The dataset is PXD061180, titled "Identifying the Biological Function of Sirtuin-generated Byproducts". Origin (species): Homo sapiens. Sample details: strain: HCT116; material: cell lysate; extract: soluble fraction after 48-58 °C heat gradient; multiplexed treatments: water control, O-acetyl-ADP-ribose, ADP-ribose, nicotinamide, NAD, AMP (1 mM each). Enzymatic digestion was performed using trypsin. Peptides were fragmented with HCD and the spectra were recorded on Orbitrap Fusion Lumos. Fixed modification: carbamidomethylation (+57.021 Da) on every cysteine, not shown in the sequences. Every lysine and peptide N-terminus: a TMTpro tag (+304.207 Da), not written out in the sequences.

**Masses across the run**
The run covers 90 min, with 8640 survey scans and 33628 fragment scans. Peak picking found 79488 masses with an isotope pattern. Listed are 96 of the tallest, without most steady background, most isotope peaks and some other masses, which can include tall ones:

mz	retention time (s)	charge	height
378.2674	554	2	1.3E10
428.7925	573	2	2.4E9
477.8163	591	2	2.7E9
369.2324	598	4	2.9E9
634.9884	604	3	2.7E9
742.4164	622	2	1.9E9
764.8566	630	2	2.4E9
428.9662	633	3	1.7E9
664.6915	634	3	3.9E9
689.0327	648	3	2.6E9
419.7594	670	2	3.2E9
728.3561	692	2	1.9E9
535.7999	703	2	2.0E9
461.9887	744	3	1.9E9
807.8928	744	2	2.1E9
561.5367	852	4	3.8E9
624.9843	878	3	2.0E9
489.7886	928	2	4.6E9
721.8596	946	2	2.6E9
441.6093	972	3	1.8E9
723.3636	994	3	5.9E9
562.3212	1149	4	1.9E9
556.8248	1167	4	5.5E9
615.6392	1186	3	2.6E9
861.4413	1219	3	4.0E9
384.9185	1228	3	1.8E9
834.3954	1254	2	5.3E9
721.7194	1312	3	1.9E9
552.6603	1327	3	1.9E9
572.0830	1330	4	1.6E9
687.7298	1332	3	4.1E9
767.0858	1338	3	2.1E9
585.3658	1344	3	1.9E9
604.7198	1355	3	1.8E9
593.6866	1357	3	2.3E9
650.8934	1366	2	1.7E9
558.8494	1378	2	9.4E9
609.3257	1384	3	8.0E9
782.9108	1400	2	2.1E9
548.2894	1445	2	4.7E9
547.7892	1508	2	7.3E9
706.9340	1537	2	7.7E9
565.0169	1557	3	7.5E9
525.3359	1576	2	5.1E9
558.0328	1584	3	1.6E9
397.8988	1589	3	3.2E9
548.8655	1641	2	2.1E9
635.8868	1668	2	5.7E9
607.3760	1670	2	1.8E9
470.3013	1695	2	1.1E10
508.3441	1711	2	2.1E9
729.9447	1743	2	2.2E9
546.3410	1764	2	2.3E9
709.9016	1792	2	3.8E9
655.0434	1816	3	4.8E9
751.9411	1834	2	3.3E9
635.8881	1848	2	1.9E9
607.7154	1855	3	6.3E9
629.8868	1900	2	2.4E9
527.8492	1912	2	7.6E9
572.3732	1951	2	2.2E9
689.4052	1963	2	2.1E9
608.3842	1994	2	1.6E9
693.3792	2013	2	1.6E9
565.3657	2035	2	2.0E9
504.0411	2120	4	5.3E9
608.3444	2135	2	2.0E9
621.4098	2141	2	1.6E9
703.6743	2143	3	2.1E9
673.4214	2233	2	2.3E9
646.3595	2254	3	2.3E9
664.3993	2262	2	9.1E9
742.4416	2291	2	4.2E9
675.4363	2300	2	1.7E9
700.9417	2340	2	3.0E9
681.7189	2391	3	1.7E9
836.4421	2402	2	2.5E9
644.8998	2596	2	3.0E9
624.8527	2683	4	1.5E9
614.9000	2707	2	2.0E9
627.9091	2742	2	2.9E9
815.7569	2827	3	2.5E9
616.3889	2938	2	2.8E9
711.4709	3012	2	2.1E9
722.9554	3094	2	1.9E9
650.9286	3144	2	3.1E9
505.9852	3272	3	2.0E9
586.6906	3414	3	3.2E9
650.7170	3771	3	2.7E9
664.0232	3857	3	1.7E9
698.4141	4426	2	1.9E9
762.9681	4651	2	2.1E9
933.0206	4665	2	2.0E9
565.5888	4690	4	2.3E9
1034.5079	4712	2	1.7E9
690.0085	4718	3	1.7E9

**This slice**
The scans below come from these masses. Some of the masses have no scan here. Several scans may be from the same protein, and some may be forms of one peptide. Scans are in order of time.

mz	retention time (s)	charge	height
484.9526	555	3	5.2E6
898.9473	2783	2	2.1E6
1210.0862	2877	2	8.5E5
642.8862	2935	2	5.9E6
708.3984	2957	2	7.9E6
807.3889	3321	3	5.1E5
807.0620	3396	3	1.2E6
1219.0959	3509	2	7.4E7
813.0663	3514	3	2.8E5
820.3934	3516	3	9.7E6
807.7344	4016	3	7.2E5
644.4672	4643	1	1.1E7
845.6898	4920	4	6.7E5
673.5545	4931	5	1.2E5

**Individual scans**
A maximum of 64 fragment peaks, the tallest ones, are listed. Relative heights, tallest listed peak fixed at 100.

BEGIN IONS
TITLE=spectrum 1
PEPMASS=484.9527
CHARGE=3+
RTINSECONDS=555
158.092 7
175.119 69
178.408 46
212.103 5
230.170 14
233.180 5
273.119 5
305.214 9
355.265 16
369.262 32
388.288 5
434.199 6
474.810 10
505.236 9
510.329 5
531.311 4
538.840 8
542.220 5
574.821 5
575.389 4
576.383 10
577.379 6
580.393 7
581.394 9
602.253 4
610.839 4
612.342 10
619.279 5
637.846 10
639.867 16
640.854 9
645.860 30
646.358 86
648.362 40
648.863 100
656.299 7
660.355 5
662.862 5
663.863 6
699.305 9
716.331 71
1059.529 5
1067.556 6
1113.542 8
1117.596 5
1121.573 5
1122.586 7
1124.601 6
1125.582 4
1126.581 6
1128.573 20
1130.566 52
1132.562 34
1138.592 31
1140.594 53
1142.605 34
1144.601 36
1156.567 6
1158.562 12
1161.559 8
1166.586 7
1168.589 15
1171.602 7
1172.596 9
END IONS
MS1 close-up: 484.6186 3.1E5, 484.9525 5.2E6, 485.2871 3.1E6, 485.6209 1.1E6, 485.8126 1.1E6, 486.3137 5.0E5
Matches:
* KPNAGSDR, 0.99
Fragment assignments: 158.09 (y1-NH3) | 175.12 (y1) | 273.12 (y2-NH3) | 305.21 (intact tag) | 369.26 (b1++) | 434.20 (y4) | 474.81 (b3++) | 505.24 (y5) | 510.33 (b4++) | 538.84 (b5++) | 542.22 (int. PNAGSD) | 602.25 (y6-NH3) | 619.28 (y6) | 639.87 (b7++) | 699.31 (y7-NH3) | 716.33 (y7)

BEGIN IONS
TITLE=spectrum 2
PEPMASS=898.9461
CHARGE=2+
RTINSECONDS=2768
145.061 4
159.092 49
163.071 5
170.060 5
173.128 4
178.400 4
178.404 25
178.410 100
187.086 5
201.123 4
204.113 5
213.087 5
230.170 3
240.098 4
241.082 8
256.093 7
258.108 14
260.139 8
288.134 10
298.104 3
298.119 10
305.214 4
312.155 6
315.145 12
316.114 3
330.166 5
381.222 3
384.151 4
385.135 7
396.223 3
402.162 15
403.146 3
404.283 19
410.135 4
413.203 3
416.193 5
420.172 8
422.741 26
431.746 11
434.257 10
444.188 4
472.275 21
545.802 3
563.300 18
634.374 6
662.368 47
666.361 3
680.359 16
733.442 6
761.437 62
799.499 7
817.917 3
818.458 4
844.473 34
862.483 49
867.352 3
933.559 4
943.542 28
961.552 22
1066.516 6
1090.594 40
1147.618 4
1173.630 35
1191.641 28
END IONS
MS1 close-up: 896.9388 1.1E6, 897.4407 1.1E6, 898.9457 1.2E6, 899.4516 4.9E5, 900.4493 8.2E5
Matches:
* EEVVTVETWQEGS, 0.99
Fragment assignments: 145.06 (y2-H2O) | 159.09 (immonium W) | 163.07 (y2) | 173.13 (int. VT-CO) | 201.12 (int. VT) | 240.10 (int. QE-H2O) | 258.11 (int. QE) | 260.14 (int. TW-CO) | 288.13 (int. TW) | 305.21 (intact tag) | 312.16 (int. TVE-H2O) | 315.15 (int. WQ) | 330.17 (int. TVE) | 402.16 (y4-H2O) | 403.15 (y4-NH3) | 416.19 (int. TWQ) | 420.17 (y4) | 434.26 (b1) | 444.19 (int. WQE) | 563.30 (b2) | 634.37 (a3) | 662.37 (b3) | 733.44 (a4) | 761.44 (b4) | 844.47 (b5-H2O) | 862.48 (b5) | 933.56 (a6) | 943.54 (b6-H2O) | 961.55 (b6) | 1090.59 (b7) | 1173.63 (b8-H2O) | 1191.64 (b8)

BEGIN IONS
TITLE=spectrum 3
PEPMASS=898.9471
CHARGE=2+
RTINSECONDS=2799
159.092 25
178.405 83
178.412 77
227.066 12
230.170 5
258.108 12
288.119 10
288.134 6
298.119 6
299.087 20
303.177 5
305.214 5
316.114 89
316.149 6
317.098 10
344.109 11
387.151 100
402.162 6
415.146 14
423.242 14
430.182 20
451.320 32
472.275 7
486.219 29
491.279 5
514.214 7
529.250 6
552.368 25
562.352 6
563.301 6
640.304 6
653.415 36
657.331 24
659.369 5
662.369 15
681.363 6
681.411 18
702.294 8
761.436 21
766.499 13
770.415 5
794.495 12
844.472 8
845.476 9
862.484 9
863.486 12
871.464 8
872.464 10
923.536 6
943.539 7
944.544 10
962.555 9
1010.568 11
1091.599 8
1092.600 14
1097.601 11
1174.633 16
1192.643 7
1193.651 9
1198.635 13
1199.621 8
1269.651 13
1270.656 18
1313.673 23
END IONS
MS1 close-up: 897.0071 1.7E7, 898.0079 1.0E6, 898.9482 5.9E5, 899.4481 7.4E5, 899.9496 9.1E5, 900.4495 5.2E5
Same precursor as scan 2. Recurring here: scan 2's b2, b3, b4 and b5.
Matches:
* EEVVTVETWQEGS, 0.60
Fragment assignments: 159.09 (immonium W) | 305.21 (intact tag) | 402.16 (y4-H2O) | 563.30 (b2) | 662.37 (b3) | 761.44 (b4) | 844.47 (b5-H2O) | 862.48 (b5) | 943.54 (b6-H2O)

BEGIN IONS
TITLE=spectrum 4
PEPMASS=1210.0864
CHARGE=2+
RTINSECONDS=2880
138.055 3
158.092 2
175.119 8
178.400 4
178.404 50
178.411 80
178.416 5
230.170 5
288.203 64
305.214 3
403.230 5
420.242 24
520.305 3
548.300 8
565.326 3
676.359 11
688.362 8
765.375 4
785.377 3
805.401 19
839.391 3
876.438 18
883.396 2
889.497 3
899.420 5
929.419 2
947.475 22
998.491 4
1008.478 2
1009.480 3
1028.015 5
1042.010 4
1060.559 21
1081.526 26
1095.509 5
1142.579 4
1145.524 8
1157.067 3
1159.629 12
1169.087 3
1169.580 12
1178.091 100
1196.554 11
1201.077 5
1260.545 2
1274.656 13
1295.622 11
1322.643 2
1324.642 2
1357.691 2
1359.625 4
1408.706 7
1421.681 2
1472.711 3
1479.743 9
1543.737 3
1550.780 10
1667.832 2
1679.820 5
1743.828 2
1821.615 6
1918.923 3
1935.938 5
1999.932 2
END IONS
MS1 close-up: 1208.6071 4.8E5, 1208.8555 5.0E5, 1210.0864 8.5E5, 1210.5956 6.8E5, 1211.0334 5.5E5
Matches:
* DQQEAALVDM[Oxidation]VND[Dehydrated]GVEDLR, 0.90
Fragment assignments: 158.09 (y1-NH3) | 175.12 (y1) | 288.20 (y2) | 305.21 (intact tag) | 403.23 (y3) | 420.24 (b1) | 520.31 (a2) | 548.30 (b2) | 676.36 (b3) | 688.36 (y6) | 785.38 (y7) | 805.40 (b4) | 876.44 (b5) | 899.42 (y8) | 947.48 (b6) | 998.49 (y9) | 1060.56 (b7) | 1081.53 (y10-CH4SO) | 1145.52 (y10) | 1159.63 (b8) | 1178.09 (prec-CH4SO++) | 1196.55 (y11-CH4SO) | 1201.08 (prec-H2O++) | 1260.55 (y11) | 1274.66 (b9) | 1295.62 (y12-CH4SO) | 1357.69 (b10-CH4SO) | 1359.63 (y12) | 1408.71 (y13-CH4SO) | 1421.68 (b10) | 1472.71 (y13) | 1479.74 (y14-CH4SO) | 1543.74 (y14) | 1550.78 (y15-CH4SO) | 1679.82 (y16-CH4SO) | 1743.83 (y16) | 1935.94 (y18-CH4SO) | 1999.93 (y18)

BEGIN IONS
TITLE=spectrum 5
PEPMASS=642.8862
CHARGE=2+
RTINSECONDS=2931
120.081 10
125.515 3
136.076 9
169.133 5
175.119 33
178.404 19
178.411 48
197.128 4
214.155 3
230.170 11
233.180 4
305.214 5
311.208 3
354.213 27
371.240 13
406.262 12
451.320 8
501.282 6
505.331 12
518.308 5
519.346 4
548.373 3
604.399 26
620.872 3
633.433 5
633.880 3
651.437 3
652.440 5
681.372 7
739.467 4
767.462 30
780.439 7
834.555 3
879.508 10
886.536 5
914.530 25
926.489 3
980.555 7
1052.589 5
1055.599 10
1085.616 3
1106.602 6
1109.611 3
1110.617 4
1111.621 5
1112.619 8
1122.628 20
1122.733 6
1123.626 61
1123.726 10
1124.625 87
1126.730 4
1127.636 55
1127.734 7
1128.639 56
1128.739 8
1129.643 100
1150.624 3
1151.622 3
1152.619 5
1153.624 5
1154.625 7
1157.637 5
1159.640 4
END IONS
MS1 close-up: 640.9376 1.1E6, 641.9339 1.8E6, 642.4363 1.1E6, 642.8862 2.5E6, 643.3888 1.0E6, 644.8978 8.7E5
Matches:
* TVVYFPVR, 0.99
Fragment assignments: 120.08 (immonium F) | 136.08 (immonium Y) | 175.12 (y1) | 305.21 (intact tag) | 354.21 (y3-NH3) | 371.24 (y3) | 406.26 (b1) | 501.28 (y4-NH3) | 505.33 (b2) | 518.31 (y4) | 604.40 (b3) | 633.88 (prec-H2O++) | 681.37 (y5) | 739.47 (a4) | 767.46 (b4) | 780.44 (y6) | 879.51 (y7) | 886.54 (a5) | 914.53 (b5)

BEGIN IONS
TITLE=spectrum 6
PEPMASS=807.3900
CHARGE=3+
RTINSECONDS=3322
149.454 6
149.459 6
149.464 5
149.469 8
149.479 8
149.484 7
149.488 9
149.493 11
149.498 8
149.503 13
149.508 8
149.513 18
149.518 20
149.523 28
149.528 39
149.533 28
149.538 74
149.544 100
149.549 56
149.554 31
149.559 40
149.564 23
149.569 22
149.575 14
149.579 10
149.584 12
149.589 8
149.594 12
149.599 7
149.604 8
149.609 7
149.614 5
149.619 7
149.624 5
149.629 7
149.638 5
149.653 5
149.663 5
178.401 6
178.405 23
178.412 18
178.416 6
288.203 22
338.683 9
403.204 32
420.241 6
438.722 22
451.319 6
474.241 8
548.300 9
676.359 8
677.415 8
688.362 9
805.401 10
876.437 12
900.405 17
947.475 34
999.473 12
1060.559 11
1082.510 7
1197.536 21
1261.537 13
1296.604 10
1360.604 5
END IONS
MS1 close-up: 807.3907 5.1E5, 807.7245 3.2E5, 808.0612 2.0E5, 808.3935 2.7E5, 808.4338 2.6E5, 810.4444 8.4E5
Relative to scan 4, this peptide measures about 0.99 Da heavier. The peaks in common include scan 4's b2, b3, b4, b5, b6, b7, y2 and y6. Moved by the same mass: that scan's y8 to 900.41, y9 to 999.47, y11 to 1261.54, y12 to 1360.60.
Matches:
* DQQEAALVDM[Oxidation]VN[Ammonia-loss]DGVEDLR, 0.75
Fragment assignments: 288.20 (y2) | 420.24 (b1) | 548.30 (b2) | 676.36 (b3) | 688.36 (y6) | 805.40 (b4) | 876.44 (b5) | 900.41 (y8) | 947.48 (b6) | 999.47 (y9) | 1060.56 (b7) | 1082.51 (y10-CH4SO) | 1197.54 (y11-CH4SO) | 1261.54 (y11) | 1296.60 (y12-CH4SO) | 1360.60 (y12)

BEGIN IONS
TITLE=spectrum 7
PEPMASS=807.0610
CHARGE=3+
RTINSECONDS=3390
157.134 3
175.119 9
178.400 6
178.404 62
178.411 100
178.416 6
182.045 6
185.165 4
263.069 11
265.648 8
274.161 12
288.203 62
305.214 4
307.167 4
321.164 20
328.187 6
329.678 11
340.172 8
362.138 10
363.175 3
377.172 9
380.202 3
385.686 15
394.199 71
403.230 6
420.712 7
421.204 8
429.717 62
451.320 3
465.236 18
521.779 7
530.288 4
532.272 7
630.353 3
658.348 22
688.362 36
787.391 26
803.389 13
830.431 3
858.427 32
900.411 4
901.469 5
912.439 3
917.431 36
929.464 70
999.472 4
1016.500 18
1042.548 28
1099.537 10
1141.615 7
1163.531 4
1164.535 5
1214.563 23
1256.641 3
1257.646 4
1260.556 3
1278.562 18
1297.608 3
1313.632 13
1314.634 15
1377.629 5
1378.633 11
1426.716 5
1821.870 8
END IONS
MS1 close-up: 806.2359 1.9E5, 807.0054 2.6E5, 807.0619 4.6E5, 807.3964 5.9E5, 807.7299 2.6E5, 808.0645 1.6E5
The same neutral mass as scan 4, in a different charge state, but 9 min later. A modification may sit on another residue here, which would move the fragments between the two sites. The peaks in common include scan 4's y1, y2, y3 and y6.
Matches:
* D[Dehydrated]QQEAALVDM[Oxidation]VNDGVEDLR, 0.90
Fragment assignments: 175.12 (y1) | 263.07 (int. DM[Oxidation]) | 288.20 (y2) | 305.21 (intact tag) | 307.17 (y5-H2O++) | 328.19 (int. LVD) | 362.14 (int. VDM[Oxidation]) | 403.23 (y3) | 530.29 (b2) | 532.27 (y4) | 630.35 (a3) | 658.35 (b3) | 688.36 (y6) | 787.39 (b4) | 803.39 (y7) | 830.43 (a5) | 858.43 (b5) | 900.41 (y8-NH3) | 901.47 (a6) | 912.44 (b6-NH3) | 917.43 (y8) | 929.46 (b6) | 999.47 (y9-NH3) | 1016.50 (y9) | 1042.55 (b7) | 1099.54 (y10-CH4SO) | 1141.62 (b8) | 1163.53 (y10) | 1164.54 (y10 iso1) | 1214.56 (y11-CH4SO) | 1256.64 (b9) | 1257.65 (b9 iso1) | 1260.56 (y11-H2O) | 1278.56 (y11) | 1313.63 (y12-CH4SO) | 1314.63 (y12-CH4SO iso1) | 1377.63 (y12) | 1426.72 (y13-CH4SO)

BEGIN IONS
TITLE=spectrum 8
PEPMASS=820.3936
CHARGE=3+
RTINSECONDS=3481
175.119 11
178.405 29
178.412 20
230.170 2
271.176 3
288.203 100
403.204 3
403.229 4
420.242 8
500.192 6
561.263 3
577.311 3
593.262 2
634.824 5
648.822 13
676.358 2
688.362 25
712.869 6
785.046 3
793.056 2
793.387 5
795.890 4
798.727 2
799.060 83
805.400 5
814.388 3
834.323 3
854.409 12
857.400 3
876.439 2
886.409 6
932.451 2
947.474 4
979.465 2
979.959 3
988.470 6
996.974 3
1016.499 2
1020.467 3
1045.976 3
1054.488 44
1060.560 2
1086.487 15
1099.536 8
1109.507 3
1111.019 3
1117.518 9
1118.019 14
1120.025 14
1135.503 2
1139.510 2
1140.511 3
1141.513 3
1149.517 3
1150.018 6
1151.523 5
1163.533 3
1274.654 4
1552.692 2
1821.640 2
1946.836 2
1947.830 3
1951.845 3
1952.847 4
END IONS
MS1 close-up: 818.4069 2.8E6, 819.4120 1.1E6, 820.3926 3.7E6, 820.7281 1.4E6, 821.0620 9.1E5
Against scan 7, the neutral mass is about 40.00 Da heavier. Recurring here: scan 7's y1, y2, y3, y6, y9 and y10.
Matches:
* DQQEAALVDM[Oxidation]VNDGVEDLR with a sodium ion in place of a proton (+21.982 Da) (unlocalised), 0.90
Fragment assignments: 175.12 (y1) | 271.18 (y2-NH3) | 288.20 (y2) | 403.23 (y3) | 420.24 (b1) | 676.36 (b3) | 688.36 (y6) | 799.06 (prec-CH4SO+++) | 805.40 (b4) | 814.39 (prec-H2O+++) | 876.44 (b5) | 947.47 (b6) | 988.47 (y18-CH4SO++) | 1016.50 (y9) | 1020.47 (y18++) | 1060.56 (b7) | 1099.54 (y10-CH4SO) | 1163.53 (y10)

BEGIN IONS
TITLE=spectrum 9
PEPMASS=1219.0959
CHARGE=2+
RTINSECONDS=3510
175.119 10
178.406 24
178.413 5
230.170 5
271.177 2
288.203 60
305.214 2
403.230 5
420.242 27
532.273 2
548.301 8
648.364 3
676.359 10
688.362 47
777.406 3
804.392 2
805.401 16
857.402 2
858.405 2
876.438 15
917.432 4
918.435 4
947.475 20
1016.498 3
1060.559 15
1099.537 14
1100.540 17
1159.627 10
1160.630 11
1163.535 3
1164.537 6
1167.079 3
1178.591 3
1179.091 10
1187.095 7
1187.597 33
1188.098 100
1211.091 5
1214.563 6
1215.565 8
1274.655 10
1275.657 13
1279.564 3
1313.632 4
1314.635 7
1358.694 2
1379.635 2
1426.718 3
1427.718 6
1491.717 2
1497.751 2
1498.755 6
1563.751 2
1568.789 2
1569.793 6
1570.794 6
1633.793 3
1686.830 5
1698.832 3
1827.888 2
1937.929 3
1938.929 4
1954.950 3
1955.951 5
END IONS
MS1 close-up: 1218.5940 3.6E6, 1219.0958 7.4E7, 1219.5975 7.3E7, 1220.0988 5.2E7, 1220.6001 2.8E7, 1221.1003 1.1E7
Compared with scan 7, this peptide measures about 18.02 Da heavier. Shared peaks include scan 7's y1, y2, y3, y4, y6, y8, y9 and y10. Shifted by that mass: that scan's b2 to 548.30, b3 to 676.36, b4 to 805.40, b5 to 876.44, b6 to 947.48.
Matches:
* DQQEAALVDM[Oxidation]VNDGVEDLR, 0.99
Fragment assignments: 175.12 (y1) | 271.18 (y2-NH3) | 288.20 (y2) | 305.21 (intact tag) | 403.23 (y3) | 420.24 (b1) | 532.27 (y4) | 548.30 (b2) | 648.36 (a3) | 676.36 (b3) | 688.36 (y6) | 777.41 (a4) | 805.40 (b4) | 876.44 (b5) | 917.43 (y8) | 918.44 (y8 iso1) | 947.48 (b6) | 1016.50 (y9) | 1060.56 (b7) | 1099.54 (y10-CH4SO) | 1100.54 (y10-CH4SO iso1) | 1159.63 (b8) | 1160.63 (b8 iso1) | 1163.54 (y10) | 1187.10 (prec-CH4SO++) | 1214.56 (y11-CH4SO) | 1215.57 (y11-CH4SO iso1) | 1274.66 (b9) | 1275.66 (b9 iso1) | 1313.63 (y12-CH4SO) | 1426.72 (y13-CH4SO) | 1497.75 (y14-CH4SO) | 1568.79 (y15-CH4SO) | 1570.79 (b12-CH4SO)

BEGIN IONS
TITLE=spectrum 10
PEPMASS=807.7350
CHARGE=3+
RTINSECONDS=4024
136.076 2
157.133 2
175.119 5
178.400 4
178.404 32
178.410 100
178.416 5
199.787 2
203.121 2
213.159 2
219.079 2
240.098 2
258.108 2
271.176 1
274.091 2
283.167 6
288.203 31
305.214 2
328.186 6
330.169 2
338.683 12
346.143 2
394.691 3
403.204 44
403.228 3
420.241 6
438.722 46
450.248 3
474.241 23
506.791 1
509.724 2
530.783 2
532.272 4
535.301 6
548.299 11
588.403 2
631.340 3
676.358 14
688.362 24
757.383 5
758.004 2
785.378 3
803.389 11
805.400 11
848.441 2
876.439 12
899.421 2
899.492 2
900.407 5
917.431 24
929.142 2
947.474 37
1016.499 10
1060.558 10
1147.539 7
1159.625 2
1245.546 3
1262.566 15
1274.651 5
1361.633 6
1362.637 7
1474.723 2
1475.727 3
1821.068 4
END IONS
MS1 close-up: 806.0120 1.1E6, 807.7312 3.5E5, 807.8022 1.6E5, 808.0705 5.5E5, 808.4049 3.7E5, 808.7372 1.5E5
Relative to scan 9, the neutral mass is about 15.99 Da lighter. Shared peaks include scan 9's b9, y1, y2, y3, y4, y6, y8 and y9. Moved by the same mass: scan 9's y10 to 1147.54.
Matches:
* DQQEAALVDMVNDGVEDLR, 0.99
Fragment assignments: 175.12 (y1) | 213.16 (int. LV) | 240.10 (int. QE-H2O) | 258.11 (int. QE) | 271.18 (y2-NH3) | 288.20 (y2) | 305.21 (intact tag) | 328.19 (int. LVD) | 346.14 (int. VDM) | 403.23 (y3) | 420.24 (b1) | 532.27 (y4) | 548.30 (b2) | 631.34 (y5) | 676.36 (b3) | 688.36 (y6) | 785.38 (y7-H2O) | 803.39 (y7) | 805.40 (b4) | 848.44 (a5) | 876.44 (b5) | 899.42 (y8-H2O) | 900.41 (y8-NH3) | 917.43 (y8) | 947.47 (b6) | 1016.50 (y9) | 1060.56 (b7) | 1147.54 (y10) | 1159.63 (b8) | 1245.55 (y11-NH3) | 1262.57 (y11) | 1274.65 (b9) | 1361.63 (y12) | 1362.64 (y12 iso1) | 1474.72 (y13) | 1475.73 (y13 iso1)

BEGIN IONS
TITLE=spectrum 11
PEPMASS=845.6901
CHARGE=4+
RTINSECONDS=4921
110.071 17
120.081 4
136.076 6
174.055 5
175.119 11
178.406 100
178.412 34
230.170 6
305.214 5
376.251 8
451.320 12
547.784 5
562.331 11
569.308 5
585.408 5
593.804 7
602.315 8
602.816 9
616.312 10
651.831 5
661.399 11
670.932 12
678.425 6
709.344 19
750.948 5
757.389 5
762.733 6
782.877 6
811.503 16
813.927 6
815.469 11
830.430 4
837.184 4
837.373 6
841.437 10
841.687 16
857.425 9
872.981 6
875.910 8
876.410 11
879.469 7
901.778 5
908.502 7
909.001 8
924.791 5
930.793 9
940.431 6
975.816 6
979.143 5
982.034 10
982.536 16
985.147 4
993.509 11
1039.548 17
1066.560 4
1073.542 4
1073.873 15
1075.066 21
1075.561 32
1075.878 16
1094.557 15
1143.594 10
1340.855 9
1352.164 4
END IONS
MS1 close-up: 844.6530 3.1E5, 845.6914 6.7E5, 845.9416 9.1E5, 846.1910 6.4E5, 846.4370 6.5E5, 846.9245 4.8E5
Matches:
* AWVW[Dioxidation]NTHADFADECPKPELLAIR, 0.90
Fragment assignments: 110.07 (immonium H) | 120.08 (immonium F) | 175.12 (y1) | 305.21 (intact tag) | 376.25 (b1) | 562.33 (b2) | 585.41 (y5) | 616.31 (b7++) | 651.83 (b8++) | 661.40 (b3) | 670.93 (y9++) | 709.34 (b9++) | 750.95 (y10++) | 762.73 (y17+++) | 782.88 (b10++) | 811.50 (y7) | 815.47 (y11++) | 841.44 (prec-NH3++++) | 841.69 (prec-NH3++++ iso1) | 872.98 (y12++) | 875.91 (b12++) | 876.41 (b12++ iso1) | 879.47 (b4) | 908.50 (y13++) | 909.00 (y13++ iso1) | 940.43 (b13++) | 982.03 (y14++) | 982.54 (y14++ iso1) | 993.51 (b5) | 1039.55 (y15++) | 1066.56 (y16-NH3++) | 1075.07 (y16++) | 1075.56 (y16++ iso1) | 1094.56 (b6) | 1143.59 (y17++) | 1340.86 (y9)

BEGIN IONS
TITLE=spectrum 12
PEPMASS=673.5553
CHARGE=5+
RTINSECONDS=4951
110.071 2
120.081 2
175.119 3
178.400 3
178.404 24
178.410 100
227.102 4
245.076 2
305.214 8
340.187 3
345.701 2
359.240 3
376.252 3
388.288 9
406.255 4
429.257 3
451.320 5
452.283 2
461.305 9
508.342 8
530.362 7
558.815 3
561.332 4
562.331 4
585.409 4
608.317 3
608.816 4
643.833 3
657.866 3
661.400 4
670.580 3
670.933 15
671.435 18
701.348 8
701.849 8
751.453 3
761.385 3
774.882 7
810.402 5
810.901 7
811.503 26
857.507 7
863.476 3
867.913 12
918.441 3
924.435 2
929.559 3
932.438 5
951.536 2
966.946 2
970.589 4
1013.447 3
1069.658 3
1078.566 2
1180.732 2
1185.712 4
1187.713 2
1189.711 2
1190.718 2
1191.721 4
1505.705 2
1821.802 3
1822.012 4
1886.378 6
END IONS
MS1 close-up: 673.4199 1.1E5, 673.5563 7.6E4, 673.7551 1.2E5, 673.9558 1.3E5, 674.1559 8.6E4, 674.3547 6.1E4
Relative to scan 11, the neutral mass is about 15.99 Da lighter. Shared peaks include scan 11's b1, b2, b3, y1, y5, y7 and y9++. Moved by the same mass, divided by the ion's charge: that scan's b4 to 863.48, b6 to 1078.57, b7++ to 608.32, b8++ to 643.83, b9++ to 701.35.
Matches:
* AWVW[Oxidation]NTHADFADECPKPELLAIR, 0.90
Fragment assignments: 110.07 (immonium H) | 120.08 (immonium F) | 175.12 (y1) | 305.21 (intact tag) | 340.19 (int. PEL) | 359.24 (y3) | 376.25 (b1) | 406.26 (y7++) | 562.33 (b2) | 585.41 (y5) | 608.32 (b7++) | 608.82 (b7++ iso1) | 643.83 (b8++) | 661.40 (b3) | 670.93 (y9++) | 671.44 (y9++ iso1) | 701.35 (b9++) | 701.85 (b9++ iso1) | 774.88 (b10++) | 810.40 (b11++) | 810.90 (b11++ iso1) | 811.50 (y7) | 863.48 (b4) | 867.91 (b12++) | 932.44 (b13++) | 1078.57 (b6)

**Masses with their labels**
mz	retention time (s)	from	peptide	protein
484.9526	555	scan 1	KPNAGSDR	RANBP1
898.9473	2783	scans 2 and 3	EEVVTVETWQEGS	GSTP1
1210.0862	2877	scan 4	DQQEAALVDM[Oxidation]VND[Dehydrated]GVEDLR	GSTP1
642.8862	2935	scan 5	TVVYFPVR	GSTP1
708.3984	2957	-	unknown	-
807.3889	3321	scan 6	DQQEAALVDM[Oxidation]VN[Ammonia-loss]DGVEDLR (uncertain)	GSTP1, if the peptide is right
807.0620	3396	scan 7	D[Dehydrated]QQEAALVDM[Oxidation]VNDGVEDLR	GSTP1
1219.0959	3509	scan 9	DQQEAALVDM[Oxidation]VNDGVEDLR	GSTP1
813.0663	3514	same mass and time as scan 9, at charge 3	DQQEAALVDM[Oxidation]VNDGVEDLR	GSTP1
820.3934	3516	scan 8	DQQEAALVDM[Oxidation]VNDGVEDLR plus a sodium ion in place of a proton (+21.982 Da), site not determined	GSTP1
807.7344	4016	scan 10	DQQEAALVDMVNDGVEDLR	GSTP1
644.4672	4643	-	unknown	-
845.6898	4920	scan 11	AWVW[Dioxidation]NTHADFADECPKPELLAIR	RANBP1
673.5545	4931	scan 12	AWVW[Oxidation]NTHADFADECPKPELLAIR	RANBP1

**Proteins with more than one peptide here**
- Scans 1, 11 and 12: 2 peptides of Ran-specific GTPase-activating protein (RANBP1, P43487). These scans cover residues 111-141 of its 201 residues.
- Scans 2, 4, 5, 7, 8, 9 and 10: 3 peptides of Glutathione S-transferase P (GSTP1, P09211). These scans cover residues 5-12, 31-43 and 83-101 of its 210 residues. Scans 3 and 6 may belong here too.